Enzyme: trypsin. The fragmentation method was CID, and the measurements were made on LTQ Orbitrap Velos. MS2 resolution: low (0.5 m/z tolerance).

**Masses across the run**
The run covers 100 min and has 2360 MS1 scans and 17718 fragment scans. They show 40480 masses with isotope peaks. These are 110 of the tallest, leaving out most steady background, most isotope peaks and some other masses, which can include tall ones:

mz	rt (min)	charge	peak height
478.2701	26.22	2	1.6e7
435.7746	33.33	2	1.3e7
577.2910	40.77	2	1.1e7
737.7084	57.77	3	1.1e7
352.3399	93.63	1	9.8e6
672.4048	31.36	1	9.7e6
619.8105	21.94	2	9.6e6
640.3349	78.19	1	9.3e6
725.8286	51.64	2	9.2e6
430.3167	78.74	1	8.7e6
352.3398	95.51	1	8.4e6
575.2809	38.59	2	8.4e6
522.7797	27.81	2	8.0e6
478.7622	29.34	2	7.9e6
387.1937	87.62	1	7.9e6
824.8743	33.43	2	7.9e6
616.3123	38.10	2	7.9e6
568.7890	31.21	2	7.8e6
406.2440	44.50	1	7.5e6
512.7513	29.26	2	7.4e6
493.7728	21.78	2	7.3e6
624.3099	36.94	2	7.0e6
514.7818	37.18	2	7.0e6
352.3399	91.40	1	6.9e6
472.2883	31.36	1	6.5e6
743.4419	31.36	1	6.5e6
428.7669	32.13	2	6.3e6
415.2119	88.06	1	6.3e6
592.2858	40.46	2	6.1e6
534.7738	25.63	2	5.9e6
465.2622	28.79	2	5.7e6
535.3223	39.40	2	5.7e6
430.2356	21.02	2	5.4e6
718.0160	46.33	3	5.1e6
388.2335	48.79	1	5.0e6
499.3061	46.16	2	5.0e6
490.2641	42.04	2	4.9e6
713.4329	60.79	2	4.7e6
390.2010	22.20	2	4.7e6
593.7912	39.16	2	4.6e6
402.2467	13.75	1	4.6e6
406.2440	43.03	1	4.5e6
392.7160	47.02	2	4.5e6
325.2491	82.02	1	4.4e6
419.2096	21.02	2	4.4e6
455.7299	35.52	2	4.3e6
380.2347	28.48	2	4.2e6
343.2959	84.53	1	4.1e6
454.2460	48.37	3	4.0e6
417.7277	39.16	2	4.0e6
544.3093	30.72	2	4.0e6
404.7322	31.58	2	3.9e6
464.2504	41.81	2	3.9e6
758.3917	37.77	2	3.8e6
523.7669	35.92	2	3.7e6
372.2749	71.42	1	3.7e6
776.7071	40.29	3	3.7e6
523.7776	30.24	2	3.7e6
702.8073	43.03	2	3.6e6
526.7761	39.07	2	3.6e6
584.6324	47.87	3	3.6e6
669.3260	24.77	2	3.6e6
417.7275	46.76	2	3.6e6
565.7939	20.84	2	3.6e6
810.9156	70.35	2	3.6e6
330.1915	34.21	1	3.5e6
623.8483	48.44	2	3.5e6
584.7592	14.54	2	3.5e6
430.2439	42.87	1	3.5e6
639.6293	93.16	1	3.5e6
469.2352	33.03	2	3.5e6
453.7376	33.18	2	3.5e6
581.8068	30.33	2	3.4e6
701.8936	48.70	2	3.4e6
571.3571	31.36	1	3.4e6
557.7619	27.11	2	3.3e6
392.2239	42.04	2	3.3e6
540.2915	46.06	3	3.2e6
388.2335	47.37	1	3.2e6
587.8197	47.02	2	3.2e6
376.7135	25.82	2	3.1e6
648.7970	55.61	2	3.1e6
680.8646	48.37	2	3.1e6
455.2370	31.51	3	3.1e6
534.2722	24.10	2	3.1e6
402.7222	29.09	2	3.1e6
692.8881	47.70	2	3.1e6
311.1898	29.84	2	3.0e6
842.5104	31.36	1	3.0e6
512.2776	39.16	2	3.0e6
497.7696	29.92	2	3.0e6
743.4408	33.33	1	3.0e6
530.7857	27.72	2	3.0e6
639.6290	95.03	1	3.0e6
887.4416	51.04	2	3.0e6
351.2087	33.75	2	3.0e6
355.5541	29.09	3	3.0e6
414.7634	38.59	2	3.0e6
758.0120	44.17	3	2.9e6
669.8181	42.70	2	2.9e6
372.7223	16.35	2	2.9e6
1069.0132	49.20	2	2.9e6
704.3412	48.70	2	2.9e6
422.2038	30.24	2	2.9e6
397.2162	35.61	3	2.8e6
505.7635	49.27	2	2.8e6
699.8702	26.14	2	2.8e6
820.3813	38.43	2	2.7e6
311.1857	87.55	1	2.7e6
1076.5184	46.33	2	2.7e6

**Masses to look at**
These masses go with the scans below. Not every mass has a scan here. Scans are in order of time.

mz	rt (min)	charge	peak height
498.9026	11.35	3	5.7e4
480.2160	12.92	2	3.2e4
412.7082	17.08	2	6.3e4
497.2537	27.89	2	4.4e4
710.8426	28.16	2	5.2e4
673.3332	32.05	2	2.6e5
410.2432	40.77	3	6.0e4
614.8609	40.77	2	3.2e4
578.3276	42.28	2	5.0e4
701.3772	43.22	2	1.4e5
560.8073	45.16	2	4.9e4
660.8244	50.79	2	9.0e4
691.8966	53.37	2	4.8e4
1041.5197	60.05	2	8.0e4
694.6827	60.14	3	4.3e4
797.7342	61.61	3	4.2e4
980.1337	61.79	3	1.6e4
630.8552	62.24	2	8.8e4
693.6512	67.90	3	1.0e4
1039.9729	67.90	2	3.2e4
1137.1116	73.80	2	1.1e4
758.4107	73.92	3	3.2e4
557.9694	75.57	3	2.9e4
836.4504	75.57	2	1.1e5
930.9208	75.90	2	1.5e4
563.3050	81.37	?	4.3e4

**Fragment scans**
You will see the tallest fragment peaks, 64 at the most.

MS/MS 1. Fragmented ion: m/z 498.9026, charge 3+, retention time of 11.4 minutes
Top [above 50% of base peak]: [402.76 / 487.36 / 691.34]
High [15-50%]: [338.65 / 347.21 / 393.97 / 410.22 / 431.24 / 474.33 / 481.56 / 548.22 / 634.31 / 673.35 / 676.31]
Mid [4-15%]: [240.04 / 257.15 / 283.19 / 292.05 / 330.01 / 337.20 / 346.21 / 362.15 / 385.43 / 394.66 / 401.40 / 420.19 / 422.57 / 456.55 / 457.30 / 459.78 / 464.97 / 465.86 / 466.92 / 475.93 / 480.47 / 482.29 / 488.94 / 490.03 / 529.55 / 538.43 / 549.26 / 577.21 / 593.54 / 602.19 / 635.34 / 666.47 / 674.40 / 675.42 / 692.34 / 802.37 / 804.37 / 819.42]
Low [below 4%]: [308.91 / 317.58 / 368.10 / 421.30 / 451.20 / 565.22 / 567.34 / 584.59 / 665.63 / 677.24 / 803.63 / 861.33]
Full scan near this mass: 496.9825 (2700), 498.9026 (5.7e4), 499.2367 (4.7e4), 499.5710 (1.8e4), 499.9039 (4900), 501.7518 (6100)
Rank 1: YQQQQQGGSQSQK (0.99)
Matched peaks: 691.34 is y7; 402.76 is b6++; 431.24 is b7++; 338.65 is b5++; 548.22 is b4; 410.22 is y8++; 634.31 is y6; 474.33 is y9++; 676.31 is b5; 673.35 is y7-H2O; 401.40 is y8-H2O++; 692.34 is y7 M+1; 674.40 is y7-H2O M+1; 420.19 is b3; 577.21 is y5; 346.21 is y7++; 292.05 is b2; 819.42 is y8; 257.15 is y2-H2O; 538.43 is y10++; 804.37 is b6; 362.15 is y3; 635.34 is y6 M+1; 549.26 is b4 M+1; 421.30 is b3 M+1; 677.24 is b5 M+1; 861.33 is b7

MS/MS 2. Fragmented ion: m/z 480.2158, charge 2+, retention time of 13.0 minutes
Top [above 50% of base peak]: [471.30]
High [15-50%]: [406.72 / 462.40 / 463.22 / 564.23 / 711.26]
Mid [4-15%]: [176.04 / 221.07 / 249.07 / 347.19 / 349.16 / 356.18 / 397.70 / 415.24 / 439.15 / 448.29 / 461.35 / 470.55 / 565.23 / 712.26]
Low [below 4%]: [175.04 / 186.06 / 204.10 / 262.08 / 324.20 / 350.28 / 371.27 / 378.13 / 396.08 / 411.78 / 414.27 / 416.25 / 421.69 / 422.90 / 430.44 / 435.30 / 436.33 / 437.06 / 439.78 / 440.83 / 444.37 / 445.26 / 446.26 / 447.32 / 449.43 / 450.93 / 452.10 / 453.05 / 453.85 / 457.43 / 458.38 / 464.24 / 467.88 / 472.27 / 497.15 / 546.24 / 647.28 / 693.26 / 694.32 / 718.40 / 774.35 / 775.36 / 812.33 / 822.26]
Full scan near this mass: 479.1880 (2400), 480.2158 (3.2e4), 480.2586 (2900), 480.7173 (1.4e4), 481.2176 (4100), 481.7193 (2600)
Rank 1: FTM[Oxidation]TNSSR (0.99)
Matched peaks: 471.30 is precursor-H2O++; 711.26 is y6; 564.23 is y5; 406.72 is y7++; 463.22 is y4; 356.18 is y6++; 249.07 is b2; 347.19 is y6-H2O++; 712.26 is y6 M+1; 221.07 is a2; 349.16 is y3; 565.23 is y5 M+1; 812.33 is y7; 396.08 is b3; 693.26 is y6-H2O; 378.13 is b3-H2O; 445.26 is y4-H2O; 262.08 is y2; 464.24 is y4 M+1

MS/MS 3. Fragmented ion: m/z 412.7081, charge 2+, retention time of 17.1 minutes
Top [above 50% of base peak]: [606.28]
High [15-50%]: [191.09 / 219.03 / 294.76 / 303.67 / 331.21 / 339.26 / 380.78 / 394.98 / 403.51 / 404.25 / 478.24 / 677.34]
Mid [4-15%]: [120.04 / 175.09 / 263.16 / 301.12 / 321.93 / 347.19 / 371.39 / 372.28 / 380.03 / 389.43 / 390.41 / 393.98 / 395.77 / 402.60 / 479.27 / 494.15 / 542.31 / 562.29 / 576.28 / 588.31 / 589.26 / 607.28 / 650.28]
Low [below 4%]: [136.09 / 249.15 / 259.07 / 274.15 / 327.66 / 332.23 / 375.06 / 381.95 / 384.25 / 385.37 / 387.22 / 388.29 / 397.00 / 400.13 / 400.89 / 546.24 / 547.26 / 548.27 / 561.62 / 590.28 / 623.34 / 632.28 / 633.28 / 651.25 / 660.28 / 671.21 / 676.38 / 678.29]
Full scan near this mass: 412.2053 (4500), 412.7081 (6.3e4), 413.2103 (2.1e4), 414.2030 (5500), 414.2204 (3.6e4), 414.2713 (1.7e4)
Rank 1: FAQM[Oxidation]GVR (0.95)
Matched peaks: 606.28 is y5; 303.67 is y5++; 403.51 is precursor-H2O++; 478.24 is y4; 219.03 is b2; 331.21 is y3; 191.09 is a2; 677.34 is y6; 339.26 is y6++; 607.28 is y5 M+1; 175.09 is y1; 589.26 is y5-NH3; 347.19 is b3; 494.15 is b4; 650.28 is b6; 479.27 is y4 M+1; 678.29 is y6 M+1; 274.15 is y2; 660.28 is y6-NH3; 590.28 is y5-NH3 M+1; 633.28 is b6-NH3; 651.25 is b6 M+1; 632.28 is b6-H2O

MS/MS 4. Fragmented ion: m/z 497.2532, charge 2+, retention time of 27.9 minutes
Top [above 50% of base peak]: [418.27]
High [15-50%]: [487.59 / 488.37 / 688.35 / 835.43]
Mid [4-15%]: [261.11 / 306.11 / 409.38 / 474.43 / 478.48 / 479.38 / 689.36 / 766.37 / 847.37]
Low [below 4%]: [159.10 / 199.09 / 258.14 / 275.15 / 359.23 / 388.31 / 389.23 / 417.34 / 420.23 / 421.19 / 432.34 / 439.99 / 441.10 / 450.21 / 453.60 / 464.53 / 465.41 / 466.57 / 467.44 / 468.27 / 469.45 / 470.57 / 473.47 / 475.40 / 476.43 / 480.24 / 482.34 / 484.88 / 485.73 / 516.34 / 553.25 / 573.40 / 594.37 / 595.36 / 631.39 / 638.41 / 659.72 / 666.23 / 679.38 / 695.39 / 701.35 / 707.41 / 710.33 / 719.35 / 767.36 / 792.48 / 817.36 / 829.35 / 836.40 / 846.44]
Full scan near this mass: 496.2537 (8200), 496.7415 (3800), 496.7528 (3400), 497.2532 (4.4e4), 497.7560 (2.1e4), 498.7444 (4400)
Rank 1: SAFN[Deamidated]GQIQK (0.99)
Matched peaks: 418.27 is y7++; 688.35 is y6; 835.43 is y7; 306.11 is b3; 689.36 is y6 M+1; 847.37 is b8; 836.40 is y7 M+1; 573.40 is y5; 719.35 is b7; 701.35 is b7-H2O; 159.10 is b2

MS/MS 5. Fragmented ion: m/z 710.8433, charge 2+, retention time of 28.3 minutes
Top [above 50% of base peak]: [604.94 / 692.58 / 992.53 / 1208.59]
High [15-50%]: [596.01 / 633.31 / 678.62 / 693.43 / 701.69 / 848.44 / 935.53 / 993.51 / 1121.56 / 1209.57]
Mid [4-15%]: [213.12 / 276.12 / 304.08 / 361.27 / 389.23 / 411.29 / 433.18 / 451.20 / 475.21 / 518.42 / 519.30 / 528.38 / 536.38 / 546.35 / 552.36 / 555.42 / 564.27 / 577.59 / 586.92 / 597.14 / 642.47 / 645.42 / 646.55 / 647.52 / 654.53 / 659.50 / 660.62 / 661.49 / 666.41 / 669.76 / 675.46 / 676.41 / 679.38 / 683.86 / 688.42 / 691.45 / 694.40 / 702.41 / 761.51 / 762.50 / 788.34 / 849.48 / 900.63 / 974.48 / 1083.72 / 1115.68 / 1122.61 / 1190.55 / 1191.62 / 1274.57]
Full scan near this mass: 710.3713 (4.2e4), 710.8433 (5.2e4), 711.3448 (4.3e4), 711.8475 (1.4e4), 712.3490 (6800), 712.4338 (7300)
Rank 1: LVSEGSSQDELEK (0.99)
Matched peaks: 604.94 is y11++; 1208.59 is y11; 992.53 is y9; 1209.57 is y11 M+1; 596.01 is y11-H2O++; 701.69 is precursor-H2O++; 848.44 is y7; 993.51 is y9 M+1; 935.53 is y8; 633.31 is y5; 1121.56 is y10; 389.23 is y3; 654.53 is y12++; 518.42 is y4; 761.51 is y6; 1190.55 is y11-H2O; 411.29 is b4-H2O; 849.48 is y7 M+1; 276.12 is y2; 974.48 is y9-H2O; 1122.61 is y10 M+1; 1274.57 is b12; 213.12 is b2; 555.42 is b6-H2O; 762.50 is y6 M+1; 642.47 is b7-H2O; 788.34 is b8

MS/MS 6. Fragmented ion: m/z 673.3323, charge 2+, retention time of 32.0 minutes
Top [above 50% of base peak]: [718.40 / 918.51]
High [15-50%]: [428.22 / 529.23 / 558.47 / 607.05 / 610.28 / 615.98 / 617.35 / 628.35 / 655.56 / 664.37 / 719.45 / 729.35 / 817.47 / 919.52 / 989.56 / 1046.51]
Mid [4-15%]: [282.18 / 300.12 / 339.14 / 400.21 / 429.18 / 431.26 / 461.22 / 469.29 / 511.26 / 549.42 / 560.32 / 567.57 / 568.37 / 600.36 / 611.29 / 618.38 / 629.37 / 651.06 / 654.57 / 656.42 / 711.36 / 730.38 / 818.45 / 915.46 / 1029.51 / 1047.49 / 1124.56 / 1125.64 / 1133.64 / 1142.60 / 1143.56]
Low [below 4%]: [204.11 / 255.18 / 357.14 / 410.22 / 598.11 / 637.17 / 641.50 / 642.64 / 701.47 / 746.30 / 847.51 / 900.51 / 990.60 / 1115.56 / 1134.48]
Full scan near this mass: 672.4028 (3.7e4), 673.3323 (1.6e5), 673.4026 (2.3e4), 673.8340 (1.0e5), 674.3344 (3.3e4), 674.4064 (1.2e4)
Rank 1: DPSGATVTGENIGK (0.99)
Matched peaks: 718.40 is y7; 918.51 is y9; 617.35 is y6; 664.37 is precursor-H2O++; 628.35 is b7; 817.47 is y8; 610.28 is b7-H2O; 428.22 is b5; 1046.51 is y11; 729.35 is b8; 919.52 is y9 M+1; 529.23 is b6; 719.45 is y7 M+1; 558.47 is y12-H2O++; 615.98 is y13++; 607.05 is y13-H2O++; 989.56 is y10; 1142.60 is b12; 629.37 is b7 M+1; 818.45 is y8 M+1; 1047.49 is y11 M+1; 1133.64 is y12; 431.26 is y4; 511.26 is b6-H2O; 711.36 is b8-H2O; 618.38 is y6 M+1; 1143.56 is b12 M+1; 339.14 is b4-H2O; 611.29 is b7-H2O M+1; 915.46 is b10; 1124.56 is b12-H2O; 300.12 is b3; 560.32 is y5; 400.21 is a5; 730.38 is b8 M+1; 282.18 is b3-H2O; 429.18 is b5 M+1; 357.14 is b4; 990.60 is y10 M+1; 1134.48 is y12 M+1; 410.22 is b5-H2O; 204.11 is y2; 900.51 is y9-H2O; 1115.56 is y12-H2O

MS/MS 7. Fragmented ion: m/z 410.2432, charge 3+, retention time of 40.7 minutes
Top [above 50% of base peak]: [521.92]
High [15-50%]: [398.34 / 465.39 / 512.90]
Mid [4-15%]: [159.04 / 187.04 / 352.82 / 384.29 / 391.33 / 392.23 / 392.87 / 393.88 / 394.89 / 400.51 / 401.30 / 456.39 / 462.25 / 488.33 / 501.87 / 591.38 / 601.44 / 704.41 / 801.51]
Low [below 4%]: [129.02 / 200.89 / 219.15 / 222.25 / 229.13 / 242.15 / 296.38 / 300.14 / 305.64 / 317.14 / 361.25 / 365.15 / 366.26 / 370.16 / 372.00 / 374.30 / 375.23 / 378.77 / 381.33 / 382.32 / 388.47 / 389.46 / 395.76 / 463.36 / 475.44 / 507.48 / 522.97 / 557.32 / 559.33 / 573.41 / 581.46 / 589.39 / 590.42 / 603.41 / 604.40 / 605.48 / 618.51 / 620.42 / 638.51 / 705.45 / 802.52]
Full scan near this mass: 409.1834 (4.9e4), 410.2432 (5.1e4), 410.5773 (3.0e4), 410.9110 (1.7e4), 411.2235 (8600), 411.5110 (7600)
Rank 1: DALKPIETTLK (0.99)
Matched peaks: 521.92 is y9++; 512.90 is y9-H2O++; 465.39 is y8++; 462.25 is y4; 187.04 is b2; 392.23 is y7-H2O++; 801.51 is y7; 401.30 is y7++; 159.04 is a2; 352.82 is y6++; 384.29 is b7++; 704.41 is y6; 591.38 is y5; 557.32 is y10++; 242.15 is y2-H2O; 296.38 is y5++; 705.45 is y6 M+1; 361.25 is y3; 638.51 is b6; 802.52 is y7 M+1; 463.36 is y4 M+1

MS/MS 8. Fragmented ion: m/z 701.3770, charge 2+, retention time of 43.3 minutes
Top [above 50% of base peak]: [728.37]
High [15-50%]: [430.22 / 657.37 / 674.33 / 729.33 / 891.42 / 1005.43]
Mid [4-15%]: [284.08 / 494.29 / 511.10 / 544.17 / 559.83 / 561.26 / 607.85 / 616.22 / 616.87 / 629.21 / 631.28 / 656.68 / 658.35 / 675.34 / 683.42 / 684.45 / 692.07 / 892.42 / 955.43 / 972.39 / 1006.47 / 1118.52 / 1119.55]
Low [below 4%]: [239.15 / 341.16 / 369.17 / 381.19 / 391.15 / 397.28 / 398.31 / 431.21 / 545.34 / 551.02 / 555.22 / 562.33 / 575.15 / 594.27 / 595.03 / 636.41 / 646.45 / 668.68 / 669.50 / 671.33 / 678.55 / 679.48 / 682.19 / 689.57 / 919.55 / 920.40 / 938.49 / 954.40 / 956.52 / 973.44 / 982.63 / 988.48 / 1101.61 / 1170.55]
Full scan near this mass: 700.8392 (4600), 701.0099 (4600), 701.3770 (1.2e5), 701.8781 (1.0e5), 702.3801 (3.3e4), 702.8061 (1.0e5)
Rank 1: AVILNYPSNPTGR (0.99)
Matched peaks: 728.37 is y7; 891.42 is y8; 674.33 is b6; 1005.43 is y9; 729.33 is y7 M+1; 430.22 is y4; 616.22 is y11++; 559.83 is y10++; 1006.47 is y9 M+1; 892.42 is y8 M+1; 544.17 is y5; 1118.52 is y10; 972.39 is b9; 675.34 is b6 M+1; 284.08 is b3; 494.29 is b5-NH3; 1119.55 is y10 M+1; 631.28 is y6; 955.43 is b9-NH3; 397.28 is b4; 973.44 is b9 M+1; 369.17 is a4; 431.21 is y4 M+1; 988.48 is y9-NH3; 1170.55 is b11; 545.34 is y5 M+1; 956.52 is b9-NH3 M+1

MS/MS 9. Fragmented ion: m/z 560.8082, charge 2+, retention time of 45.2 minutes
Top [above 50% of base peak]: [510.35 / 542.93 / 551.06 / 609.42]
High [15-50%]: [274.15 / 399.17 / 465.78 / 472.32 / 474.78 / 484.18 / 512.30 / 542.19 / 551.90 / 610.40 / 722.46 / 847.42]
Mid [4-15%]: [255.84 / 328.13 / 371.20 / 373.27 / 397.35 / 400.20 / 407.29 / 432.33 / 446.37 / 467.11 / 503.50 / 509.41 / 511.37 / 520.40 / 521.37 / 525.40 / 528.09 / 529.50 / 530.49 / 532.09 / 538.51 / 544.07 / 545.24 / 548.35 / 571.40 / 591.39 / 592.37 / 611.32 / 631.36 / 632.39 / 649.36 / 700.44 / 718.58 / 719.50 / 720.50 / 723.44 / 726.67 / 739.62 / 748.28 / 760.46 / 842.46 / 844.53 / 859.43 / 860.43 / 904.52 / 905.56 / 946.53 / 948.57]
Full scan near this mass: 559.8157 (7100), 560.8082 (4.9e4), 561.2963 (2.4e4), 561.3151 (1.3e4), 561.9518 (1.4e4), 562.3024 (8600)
Rank 1: [Gln->pyro-Glu]-QTDAIVHVVR (0.99)
Matched peaks: 609.42 is y5; 510.35 is y4; 399.17 is b4; 512.30 is b5; 722.46 is y6; 274.15 is y2; 610.40 is y5 M+1; 847.42 is b8; 511.37 is y4 M+1; 373.27 is y3; 748.28 is b7; 397.35 is y7++; 328.13 is b3; 371.20 is a4; 591.39 is y5-H2O; 611.32 is b6; 946.53 is b9; 400.20 is b4 M+1

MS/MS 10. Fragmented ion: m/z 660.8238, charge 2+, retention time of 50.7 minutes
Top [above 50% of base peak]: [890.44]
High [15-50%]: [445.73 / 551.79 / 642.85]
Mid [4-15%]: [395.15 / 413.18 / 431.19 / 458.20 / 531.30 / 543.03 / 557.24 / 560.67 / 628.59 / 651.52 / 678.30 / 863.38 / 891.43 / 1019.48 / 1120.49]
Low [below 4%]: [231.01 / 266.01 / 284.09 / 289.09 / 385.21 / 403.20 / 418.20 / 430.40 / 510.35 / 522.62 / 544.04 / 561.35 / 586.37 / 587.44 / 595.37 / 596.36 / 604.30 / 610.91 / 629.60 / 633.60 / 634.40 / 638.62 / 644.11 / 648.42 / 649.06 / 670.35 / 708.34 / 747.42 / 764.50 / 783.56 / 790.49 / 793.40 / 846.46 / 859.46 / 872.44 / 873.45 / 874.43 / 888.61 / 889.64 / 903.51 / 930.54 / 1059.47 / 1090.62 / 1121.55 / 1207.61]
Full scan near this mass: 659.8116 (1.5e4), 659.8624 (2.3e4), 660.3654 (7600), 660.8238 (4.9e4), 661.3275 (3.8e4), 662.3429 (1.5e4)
Rank 1: LSTEPDFLENR (0.99)
Matched peaks: 890.44 is y7; 551.79 is y9-H2O++; 445.73 is y7++; 891.43 is y7 M+1; 651.52 is precursor-H2O++; 431.19 is b4; 560.67 is y9++; 413.18 is b4-H2O; 1120.49 is y9; 1019.48 is y8; 531.30 is y4; 678.30 is y5; 418.20 is y3; 604.30 is y10++; 284.09 is b3-H2O; 289.09 is y2; 873.45 is y7-NH3; 793.40 is y6; 903.51 is b8; 1207.61 is y10; 874.43 is y7-NH3 M+1; 872.44 is y7-H2O; 1121.55 is y9 M+1

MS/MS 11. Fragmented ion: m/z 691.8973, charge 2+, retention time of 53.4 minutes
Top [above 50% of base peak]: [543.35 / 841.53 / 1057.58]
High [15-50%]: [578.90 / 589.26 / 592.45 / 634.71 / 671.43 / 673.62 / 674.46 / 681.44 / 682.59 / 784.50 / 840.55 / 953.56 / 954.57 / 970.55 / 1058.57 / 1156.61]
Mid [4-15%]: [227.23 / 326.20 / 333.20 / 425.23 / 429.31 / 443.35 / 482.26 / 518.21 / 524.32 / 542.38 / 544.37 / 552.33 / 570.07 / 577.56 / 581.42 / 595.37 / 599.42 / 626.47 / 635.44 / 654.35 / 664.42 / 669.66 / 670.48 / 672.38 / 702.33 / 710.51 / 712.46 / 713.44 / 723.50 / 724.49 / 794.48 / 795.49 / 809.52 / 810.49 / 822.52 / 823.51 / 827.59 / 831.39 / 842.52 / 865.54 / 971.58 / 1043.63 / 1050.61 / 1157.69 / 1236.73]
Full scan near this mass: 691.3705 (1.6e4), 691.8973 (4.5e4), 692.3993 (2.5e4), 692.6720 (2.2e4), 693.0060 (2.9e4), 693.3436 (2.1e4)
Rank 1: LLVSEGLQPLGEK (0.99)
Matched peaks: 543.35 is y5; 841.53 is y8; 1057.58 is y10; 578.90 is y11++; 840.55 is b8; 671.43 is y6; 1156.61 is y11; 953.56 is y9-NH3; 970.55 is y9; 1058.57 is y10 M+1; 784.50 is y7; 954.57 is y9-NH3 M+1; 635.44 is y12++; 842.52 is y8 M+1; 822.52 is b8-H2O; 544.37 is y5 M+1; 654.35 is y6-NH3; 542.38 is b5; 333.20 is y3; 227.23 is b2; 712.46 is b7; 1050.61 is b10; 1157.69 is y11 M+1; 570.07 is y11-H2O++; 672.38 is y6 M+1; 429.31 is y4-NH3; 1236.73 is b12; 524.32 is b5-H2O; 326.20 is b3; 599.42 is b6; 626.47 is y12-H2O++; 713.44 is b7 M+1; 971.58 is y9 M+1; 581.42 is b6-H2O

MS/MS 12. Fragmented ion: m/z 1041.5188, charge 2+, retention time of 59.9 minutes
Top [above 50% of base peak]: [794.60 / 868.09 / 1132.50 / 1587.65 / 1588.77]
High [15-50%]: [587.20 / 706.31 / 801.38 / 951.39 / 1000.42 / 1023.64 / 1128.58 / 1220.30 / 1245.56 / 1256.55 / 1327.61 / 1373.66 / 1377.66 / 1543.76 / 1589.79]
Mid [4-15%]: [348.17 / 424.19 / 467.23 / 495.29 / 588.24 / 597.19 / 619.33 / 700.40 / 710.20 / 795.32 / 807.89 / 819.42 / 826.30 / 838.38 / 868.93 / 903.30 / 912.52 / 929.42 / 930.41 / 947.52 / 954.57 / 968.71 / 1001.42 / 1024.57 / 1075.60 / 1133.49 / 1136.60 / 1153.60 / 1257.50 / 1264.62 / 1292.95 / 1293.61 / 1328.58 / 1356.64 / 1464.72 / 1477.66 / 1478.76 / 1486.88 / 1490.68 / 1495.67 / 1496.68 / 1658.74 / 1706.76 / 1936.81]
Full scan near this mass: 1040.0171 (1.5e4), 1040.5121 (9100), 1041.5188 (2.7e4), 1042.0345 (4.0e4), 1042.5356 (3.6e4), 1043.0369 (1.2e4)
Rank 1: IYAFPYAQQAQTIYYNK (0.99)
Matched peaks: 794.60 is y13++; 868.09 is y14++; 1587.65 is y13; 1588.77 is y13 M+1; 587.20 is y4; 1000.42 is y8; 1128.58 is y9; 1256.55 is y10; 1327.61 is y11; 801.38 is y6; 1257.50 is y10 M+1; 929.42 is y7; 1264.62 is b11-NH3; 1001.42 is y8 M+1; 588.24 is y4 M+1; 1328.58 is y11 M+1; 1478.76 is b13-NH3; 1495.67 is b13; 1496.68 is b13 M+1; 424.19 is y3; 1477.66 is b13-H2O; 348.17 is b3; 930.41 is y7 M+1; 467.23 is a4; 1136.60 is b10-NH3; 1658.74 is b14; 1153.60 is b10; 954.57 is b8; 826.30 is b7; 1490.68 is y12; 912.52 is y7-NH3; 495.29 is b4; 700.40 is y5; 903.30 is y15++

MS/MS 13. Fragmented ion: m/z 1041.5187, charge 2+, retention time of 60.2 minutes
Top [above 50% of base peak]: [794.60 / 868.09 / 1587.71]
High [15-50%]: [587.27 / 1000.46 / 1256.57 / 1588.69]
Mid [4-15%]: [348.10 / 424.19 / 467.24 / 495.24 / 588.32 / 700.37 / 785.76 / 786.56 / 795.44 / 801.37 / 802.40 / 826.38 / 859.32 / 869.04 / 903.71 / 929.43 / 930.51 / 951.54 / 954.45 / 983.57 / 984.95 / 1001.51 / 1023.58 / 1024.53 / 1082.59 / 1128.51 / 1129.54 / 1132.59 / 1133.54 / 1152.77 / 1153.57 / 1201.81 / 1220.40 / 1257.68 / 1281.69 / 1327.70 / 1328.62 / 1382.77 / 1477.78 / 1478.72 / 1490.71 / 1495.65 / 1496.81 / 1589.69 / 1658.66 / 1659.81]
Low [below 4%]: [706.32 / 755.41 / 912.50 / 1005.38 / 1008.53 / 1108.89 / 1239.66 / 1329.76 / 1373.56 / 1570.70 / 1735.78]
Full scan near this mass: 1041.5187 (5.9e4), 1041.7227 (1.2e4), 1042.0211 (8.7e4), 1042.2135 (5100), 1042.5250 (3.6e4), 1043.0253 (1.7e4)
The same precursor as scan 12 and at about the same time. The peaks in common include scan 12's y9, y10, y11, y12, y13, y13++, y14++ and y15++.
Rank 1: IYAFPYAQQAQTIYYNK (0.99)
Matched peaks: 794.60 is y13++; 1587.71 is y13; 868.09 is y14++; 1588.69 is y13 M+1; 587.27 is y4; 1000.46 is y8; 1256.57 is y10; 1128.51 is y9; 801.37 is y6; 1495.65 is b13; 1327.70 is y11; 1328.62 is y11 M+1; 1001.51 is y8 M+1; 424.19 is y3; 1257.68 is y10 M+1; 1153.57 is b10; 903.71 is y15++; 1129.54 is y9 M+1; 929.43 is y7; 588.32 is y4 M+1; 1496.81 is b13 M+1; 467.24 is a4; 348.10 is b3; 1658.66 is b14; 1478.72 is b13-NH3; 1477.78 is b13-H2O; 700.37 is y5; 1490.71 is y12; 826.38 is b7; 954.45 is b8; 495.24 is b4; 1382.77 is b12; 1281.69 is b11; 802.40 is y6 M+1; 984.95 is y16++; 1082.59 is b9; 1659.81 is b14 M+1; 983.57 is y8-NH3; 912.50 is y7-NH3; 1239.66 is y10-NH3; 1570.70 is y13-NH3; 755.41 is b6

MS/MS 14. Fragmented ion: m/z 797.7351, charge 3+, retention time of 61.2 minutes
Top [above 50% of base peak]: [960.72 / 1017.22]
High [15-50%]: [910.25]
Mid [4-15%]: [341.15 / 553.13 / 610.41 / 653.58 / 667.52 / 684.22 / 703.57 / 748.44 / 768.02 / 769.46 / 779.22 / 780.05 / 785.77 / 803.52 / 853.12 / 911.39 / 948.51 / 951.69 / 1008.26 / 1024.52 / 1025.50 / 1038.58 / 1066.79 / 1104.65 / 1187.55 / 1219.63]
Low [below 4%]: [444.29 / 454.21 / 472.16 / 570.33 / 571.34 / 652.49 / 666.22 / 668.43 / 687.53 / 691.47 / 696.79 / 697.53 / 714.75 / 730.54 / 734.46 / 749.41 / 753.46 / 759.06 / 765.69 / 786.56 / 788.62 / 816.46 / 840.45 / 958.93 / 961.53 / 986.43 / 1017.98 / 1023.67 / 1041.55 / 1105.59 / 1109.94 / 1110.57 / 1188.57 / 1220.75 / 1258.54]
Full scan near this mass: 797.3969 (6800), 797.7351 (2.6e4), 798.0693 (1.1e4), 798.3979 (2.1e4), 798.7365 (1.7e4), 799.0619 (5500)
Rank 1: unassigned

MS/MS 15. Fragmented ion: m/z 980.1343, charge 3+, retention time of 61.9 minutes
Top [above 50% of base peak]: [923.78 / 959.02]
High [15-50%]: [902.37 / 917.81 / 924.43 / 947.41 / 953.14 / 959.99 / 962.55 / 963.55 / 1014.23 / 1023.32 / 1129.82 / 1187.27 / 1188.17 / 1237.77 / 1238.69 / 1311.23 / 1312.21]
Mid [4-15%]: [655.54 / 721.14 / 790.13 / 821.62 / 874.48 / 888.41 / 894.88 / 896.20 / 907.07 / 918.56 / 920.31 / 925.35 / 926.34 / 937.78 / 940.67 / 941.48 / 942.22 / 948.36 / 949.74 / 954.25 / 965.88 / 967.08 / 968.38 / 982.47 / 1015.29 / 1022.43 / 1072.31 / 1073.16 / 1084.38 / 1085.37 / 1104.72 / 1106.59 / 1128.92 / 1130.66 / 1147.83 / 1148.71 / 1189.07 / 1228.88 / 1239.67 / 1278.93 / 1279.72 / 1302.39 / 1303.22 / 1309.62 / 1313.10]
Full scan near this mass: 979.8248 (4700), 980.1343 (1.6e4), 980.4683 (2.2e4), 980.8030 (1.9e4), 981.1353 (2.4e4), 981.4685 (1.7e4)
Rank 1: VAM[Oxidation]M[Oxidation]TDDVQQFAEMPKPVVIVDEEGK (0.99)
Matched peaks: 923.78 is y24+++; 1187.27 is y21++; 1237.77 is y22++; 947.41 is y25+++; 1311.23 is y23++; 1129.82 is y20++; 1023.32 is b9; 1022.43 is y18++; 1072.31 is y19++; 894.88 is y16++; 721.14 is y13++; 1084.38 is y10; 655.54 is y12++; 1085.37 is y10 M+1; 1309.62 is y12; 888.41 is y8

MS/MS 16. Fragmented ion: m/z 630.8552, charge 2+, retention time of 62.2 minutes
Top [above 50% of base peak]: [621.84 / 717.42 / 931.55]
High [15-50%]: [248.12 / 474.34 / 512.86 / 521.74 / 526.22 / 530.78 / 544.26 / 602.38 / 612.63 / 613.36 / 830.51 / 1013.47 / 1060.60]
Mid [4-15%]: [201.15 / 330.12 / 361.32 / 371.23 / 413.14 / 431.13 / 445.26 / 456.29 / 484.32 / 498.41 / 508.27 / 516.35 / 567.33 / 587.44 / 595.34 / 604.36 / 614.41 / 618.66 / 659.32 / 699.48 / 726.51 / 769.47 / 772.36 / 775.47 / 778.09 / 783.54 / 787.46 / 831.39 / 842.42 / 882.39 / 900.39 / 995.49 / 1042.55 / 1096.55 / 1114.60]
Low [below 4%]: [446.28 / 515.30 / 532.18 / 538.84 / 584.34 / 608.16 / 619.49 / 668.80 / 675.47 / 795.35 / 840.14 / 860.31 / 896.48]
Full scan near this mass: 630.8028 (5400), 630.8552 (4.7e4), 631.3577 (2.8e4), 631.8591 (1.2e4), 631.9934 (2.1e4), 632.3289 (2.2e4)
Rank 1: SLETIDQILTK (0.99)
Matched peaks: 717.42 is y6; 621.84 is precursor-H2O++; 931.55 is y8; 1060.60 is y9; 830.51 is y7; 1013.47 is b9; 526.22 is b5-H2O; 530.78 is y9++; 474.34 is y4; 602.38 is y5; 544.26 is b5; 248.12 is y2; 1042.55 is y9-H2O; 361.32 is y3; 995.49 is b9-H2O; 431.13 is b4; 900.39 is b8; 413.14 is b4-H2O; 516.35 is a5; 330.12 is b3; 882.39 is b8-H2O; 1114.60 is b10; 201.15 is b2; 1096.55 is b10-H2O; 659.32 is b6; 787.46 is b7; 699.48 is y6-H2O; 587.44 is y10++; 456.29 is y4-H2O; 769.47 is b7-H2O; 831.39 is y7 M+1; 584.34 is y5-H2O

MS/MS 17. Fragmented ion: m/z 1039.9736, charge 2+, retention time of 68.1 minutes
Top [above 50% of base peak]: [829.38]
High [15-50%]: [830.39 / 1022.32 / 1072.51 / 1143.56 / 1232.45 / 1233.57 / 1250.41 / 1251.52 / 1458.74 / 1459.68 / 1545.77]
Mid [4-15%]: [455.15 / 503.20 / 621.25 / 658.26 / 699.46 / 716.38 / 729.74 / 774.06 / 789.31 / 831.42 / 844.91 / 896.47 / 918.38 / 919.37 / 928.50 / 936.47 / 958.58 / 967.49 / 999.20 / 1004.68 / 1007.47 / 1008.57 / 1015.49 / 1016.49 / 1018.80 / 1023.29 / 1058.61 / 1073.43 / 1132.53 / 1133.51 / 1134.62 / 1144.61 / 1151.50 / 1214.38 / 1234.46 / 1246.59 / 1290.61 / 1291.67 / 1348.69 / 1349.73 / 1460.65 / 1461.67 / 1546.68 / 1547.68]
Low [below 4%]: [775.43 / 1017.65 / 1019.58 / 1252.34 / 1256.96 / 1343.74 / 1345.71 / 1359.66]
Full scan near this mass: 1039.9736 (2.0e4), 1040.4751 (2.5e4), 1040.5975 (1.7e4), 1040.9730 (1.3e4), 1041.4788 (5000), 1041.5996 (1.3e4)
Rank 1: DGDFVSPAFAGSVPGGDGDGVR (0.99)
Matched peaks: 829.38 is y9; 830.39 is y9 M+1; 1232.45 is b13-H2O; 1458.74 is y16; 1072.51 is y12; 1459.68 is y16 M+1; 1143.56 is y13; 1233.57 is b13-H2O M+1; 1545.77 is y17; 1007.47 is b10; 658.26 is y7-NH3; 1546.68 is y17 M+1; 1073.43 is y12 M+1; 1290.61 is y14; 936.47 is b9; 1133.51 is b12-H2O; 928.50 is y10; 1144.61 is y13 M+1; 1015.49 is y11; 1134.62 is b12-H2O M+1; 1291.67 is y14 M+1; 1016.49 is y11 M+1; 789.31 is b8; 1151.50 is b12; 1461.67 is b16; 918.38 is b9-H2O; 621.25 is b6; 503.20 is y5; 896.47 is y19++; 1343.74 is y15-H2O

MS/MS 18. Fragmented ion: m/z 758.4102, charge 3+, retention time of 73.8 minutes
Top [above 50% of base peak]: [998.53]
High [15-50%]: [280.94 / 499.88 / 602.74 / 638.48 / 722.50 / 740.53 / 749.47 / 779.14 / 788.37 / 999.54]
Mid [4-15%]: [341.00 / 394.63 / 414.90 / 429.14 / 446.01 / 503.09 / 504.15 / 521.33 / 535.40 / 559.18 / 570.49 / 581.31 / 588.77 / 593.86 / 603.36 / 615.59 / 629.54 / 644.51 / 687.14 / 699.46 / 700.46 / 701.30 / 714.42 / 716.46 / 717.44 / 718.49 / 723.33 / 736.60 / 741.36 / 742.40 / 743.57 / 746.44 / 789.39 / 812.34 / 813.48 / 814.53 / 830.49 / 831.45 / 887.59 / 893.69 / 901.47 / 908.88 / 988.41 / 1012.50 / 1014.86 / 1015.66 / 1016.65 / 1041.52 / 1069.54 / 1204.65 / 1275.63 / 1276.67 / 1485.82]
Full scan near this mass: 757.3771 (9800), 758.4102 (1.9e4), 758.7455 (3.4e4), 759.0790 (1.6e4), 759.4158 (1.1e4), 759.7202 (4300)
Rank 1: IFINTGALPNYAPIPGLADSTK (0.90)
Matched peaks: 998.53 is y10; 788.37 is y8; 638.48 is b12++; 999.54 is y10 M+1; 722.50 is y14++; 602.74 is b11++; 499.88 is y10++; 779.14 is y15++; 743.57 is b14++; 394.63 is y8++; 717.44 is b7; 830.49 is b8; 1275.63 is b12; 629.54 is b12-H2O++; 789.39 is y8 M+1; 687.14 is b13++; 1276.67 is b12 M+1; 813.48 is b8-NH3; 1041.52 is b10; 1069.54 is y11; 593.86 is b11-H2O++; 831.45 is b8 M+1; 699.46 is b7-H2O; 535.40 is y11++; 1485.82 is b14; 893.69 is y18++; 1204.65 is b11; 901.47 is y9; 718.49 is b7 M+1; 521.33 is y5

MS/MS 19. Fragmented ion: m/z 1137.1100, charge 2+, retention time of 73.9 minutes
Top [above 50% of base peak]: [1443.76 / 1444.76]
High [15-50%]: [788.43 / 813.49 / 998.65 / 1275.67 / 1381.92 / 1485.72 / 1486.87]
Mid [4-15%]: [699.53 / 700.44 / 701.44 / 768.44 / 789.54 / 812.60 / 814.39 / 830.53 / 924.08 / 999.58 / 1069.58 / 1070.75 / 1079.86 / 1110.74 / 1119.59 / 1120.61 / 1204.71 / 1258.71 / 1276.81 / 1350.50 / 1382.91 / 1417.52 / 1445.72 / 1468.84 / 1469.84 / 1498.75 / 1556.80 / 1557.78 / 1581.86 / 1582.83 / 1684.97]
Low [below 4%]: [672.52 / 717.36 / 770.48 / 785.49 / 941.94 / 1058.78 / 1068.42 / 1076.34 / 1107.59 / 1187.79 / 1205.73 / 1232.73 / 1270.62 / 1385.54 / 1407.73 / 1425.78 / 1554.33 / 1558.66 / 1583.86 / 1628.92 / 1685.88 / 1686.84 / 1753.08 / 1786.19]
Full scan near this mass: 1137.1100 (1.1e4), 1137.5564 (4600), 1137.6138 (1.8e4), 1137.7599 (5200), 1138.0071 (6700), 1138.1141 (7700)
The same neutral mass as scan 18, in a different charge state and at about the same time. Recurring here: scan 18's b7, b8, b11, b12, b14, y8, y10 and y11.
Rank 1: IFINTGALPNYAPIPGLADSTK (0.99)
Matched peaks: 1443.76 is y14; 1444.76 is y14 M+1; 788.43 is y8; 813.49 is b8-NH3; 1485.72 is b14; 998.65 is y10; 1486.87 is b14 M+1; 1275.67 is b12; 999.58 is y10 M+1; 1069.58 is y11; 1556.80 is y15; 789.54 is y8 M+1; 812.60 is b8-H2O; 1557.78 is y15 M+1; 700.44 is b7-NH3; 814.39 is b8-NH3 M+1; 830.53 is b8; 1204.71 is b11; 1276.81 is b12 M+1; 1258.71 is b12-NH3; 699.53 is b7-H2O; 1582.83 is b15; 1684.97 is y17; 701.44 is b7-NH3 M+1; 1468.84 is b14-NH3; 717.36 is b7; 1205.73 is b11 M+1; 1232.73 is y12; 1753.08 is b17; 1425.78 is y14-H2O; 1685.88 is y17 M+1; 1583.86 is b15 M+1

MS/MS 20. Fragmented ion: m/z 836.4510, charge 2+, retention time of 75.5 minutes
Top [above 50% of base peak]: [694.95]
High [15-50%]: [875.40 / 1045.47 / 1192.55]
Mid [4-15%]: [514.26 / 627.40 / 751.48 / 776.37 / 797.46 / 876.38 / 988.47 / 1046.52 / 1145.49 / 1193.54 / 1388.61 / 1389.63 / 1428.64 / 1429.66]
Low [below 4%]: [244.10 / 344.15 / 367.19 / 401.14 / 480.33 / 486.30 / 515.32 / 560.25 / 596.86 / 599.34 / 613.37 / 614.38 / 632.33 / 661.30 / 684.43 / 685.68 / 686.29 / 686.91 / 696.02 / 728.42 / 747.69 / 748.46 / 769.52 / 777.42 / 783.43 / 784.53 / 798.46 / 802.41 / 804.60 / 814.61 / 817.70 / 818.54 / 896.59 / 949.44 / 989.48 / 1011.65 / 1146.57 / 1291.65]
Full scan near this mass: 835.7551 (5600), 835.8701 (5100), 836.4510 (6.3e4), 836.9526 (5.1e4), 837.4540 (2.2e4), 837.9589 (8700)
Rank 1: LGIPVFGIVDTNSDPK (0.99)
Matched peaks: 694.95 is y13++; 1045.47 is y10; 875.40 is y8; 1192.55 is y11; 1428.64 is b14; 776.37 is y7; 1388.61 is y13; 514.26 is y10-H2O++; 751.48 is y14++; 797.46 is b8; 627.40 is b6; 1193.54 is y11 M+1; 988.47 is y9; 1046.52 is y10 M+1; 1389.63 is y13 M+1; 1429.66 is b14 M+1; 876.38 is y8 M+1; 684.43 is b7; 661.30 is y6; 896.59 is b9; 244.10 is y2; 1291.65 is y12; 599.34 is a6; 596.86 is y11++; 777.42 is y7 M+1; 798.46 is b8 M+1; 989.48 is y9 M+1; 480.33 is b5; 560.25 is y5

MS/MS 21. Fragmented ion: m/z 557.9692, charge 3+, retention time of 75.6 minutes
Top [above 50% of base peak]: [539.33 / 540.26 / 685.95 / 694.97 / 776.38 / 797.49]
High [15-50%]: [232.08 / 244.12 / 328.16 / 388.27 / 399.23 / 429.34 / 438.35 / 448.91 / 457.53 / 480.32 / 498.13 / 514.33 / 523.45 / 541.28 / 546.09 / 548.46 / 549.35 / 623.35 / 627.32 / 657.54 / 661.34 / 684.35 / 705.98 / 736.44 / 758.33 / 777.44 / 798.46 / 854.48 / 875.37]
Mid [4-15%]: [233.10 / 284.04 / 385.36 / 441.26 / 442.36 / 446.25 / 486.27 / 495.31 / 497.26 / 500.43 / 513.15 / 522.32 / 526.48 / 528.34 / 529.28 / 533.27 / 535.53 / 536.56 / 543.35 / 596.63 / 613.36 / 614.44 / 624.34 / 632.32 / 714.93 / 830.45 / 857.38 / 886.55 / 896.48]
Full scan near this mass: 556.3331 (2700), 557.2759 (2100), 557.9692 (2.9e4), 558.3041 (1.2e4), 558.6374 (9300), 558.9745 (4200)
The same neutral mass as scan 20, in a different charge state and at about the same time. Shared peaks include that scan's b7, b8, b9, y2, y6, y7, y8 and y13++.
Rank 1: LGIPVFGIVDTNSDPK (0.99)
Matched peaks: 797.49 is b8; 776.38 is y7; 694.97 is y13++; 684.35 is b7; 705.98 is b14-H2O++; 448.91 is b9++; 244.12 is y2; 875.37 is y8; 399.23 is b8++; 438.35 is y8++; 627.32 is b6; 798.46 is b8 M+1; 657.54 is b13++; 523.45 is y10++; 480.32 is b5; 777.44 is y7 M+1; 661.34 is y6; 758.33 is y7-H2O; 714.93 is b14++; 896.48 is b9; 446.25 is y4

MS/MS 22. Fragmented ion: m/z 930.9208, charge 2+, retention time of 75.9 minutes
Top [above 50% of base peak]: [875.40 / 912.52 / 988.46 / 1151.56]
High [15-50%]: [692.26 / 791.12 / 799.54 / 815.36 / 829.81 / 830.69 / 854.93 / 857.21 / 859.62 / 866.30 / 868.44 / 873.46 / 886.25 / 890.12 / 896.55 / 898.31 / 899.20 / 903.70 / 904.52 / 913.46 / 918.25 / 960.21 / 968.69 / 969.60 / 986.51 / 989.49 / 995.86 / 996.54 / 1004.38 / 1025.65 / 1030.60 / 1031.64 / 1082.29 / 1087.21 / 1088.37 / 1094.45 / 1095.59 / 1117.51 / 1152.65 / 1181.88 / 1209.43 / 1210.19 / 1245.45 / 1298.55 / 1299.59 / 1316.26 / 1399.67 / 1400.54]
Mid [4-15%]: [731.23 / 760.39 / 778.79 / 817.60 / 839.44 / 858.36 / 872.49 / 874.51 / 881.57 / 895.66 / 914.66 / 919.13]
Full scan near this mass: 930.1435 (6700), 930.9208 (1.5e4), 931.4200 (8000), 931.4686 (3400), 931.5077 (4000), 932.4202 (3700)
Rank 1: DM[Oxidation]QATFYIDDEDLLR (0.99)
Matched peaks: 1151.56 is y9; 988.46 is y8; 875.40 is y7; 1152.65 is y9 M+1; 1298.55 is y10; 873.46 is y14++ or b7; 1399.67 is y11; 692.26 is b6-H2O; 986.51 is b8; 989.49 is y8 M+1; 1299.59 is y10 M+1; 1400.54 is y11 M+1; 760.39 is y6

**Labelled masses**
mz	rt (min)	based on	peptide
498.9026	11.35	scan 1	YQQQQQGGSQSQK
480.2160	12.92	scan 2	FTM[Oxidation]TNSSR
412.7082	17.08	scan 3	FAQM[Oxidation]GVR
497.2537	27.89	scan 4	SAFN[Deamidated]GQIQK
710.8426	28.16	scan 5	LVSEGSSQDELEK
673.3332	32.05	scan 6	DPSGATVTGENIGK
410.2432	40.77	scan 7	DALKPIETTLK
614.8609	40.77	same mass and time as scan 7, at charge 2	DALKPIETTLK
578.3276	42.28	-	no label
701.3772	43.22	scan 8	AVILNYPSNPTGR
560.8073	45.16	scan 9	[Gln->pyro-Glu]-QTDAIVHVVR
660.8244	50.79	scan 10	LSTEPDFLENR
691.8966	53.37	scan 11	LLVSEGLQPLGEK
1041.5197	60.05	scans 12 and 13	IYAFPYAQQAQTIYYNK
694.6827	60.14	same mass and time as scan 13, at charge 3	IYAFPYAQQAQTIYYNK
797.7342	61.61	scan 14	no label
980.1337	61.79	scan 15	VAM[Oxidation]M[Oxidation]TDDVQQFAEMPKPVVIVDEEGK
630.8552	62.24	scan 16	SLETIDQILTK
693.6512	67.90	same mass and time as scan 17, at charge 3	DGDFVSPAFAGSVPGGDGDGVR
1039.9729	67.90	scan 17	DGDFVSPAFAGSVPGGDGDGVR
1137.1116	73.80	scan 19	IFINTGALPNYAPIPGLADSTK
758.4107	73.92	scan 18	IFINTGALPNYAPIPGLADSTK
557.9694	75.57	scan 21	LGIPVFGIVDTNSDPK
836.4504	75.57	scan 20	LGIPVFGIVDTNSDPK
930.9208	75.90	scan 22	DM[Oxidation]QATFYIDDEDLLR
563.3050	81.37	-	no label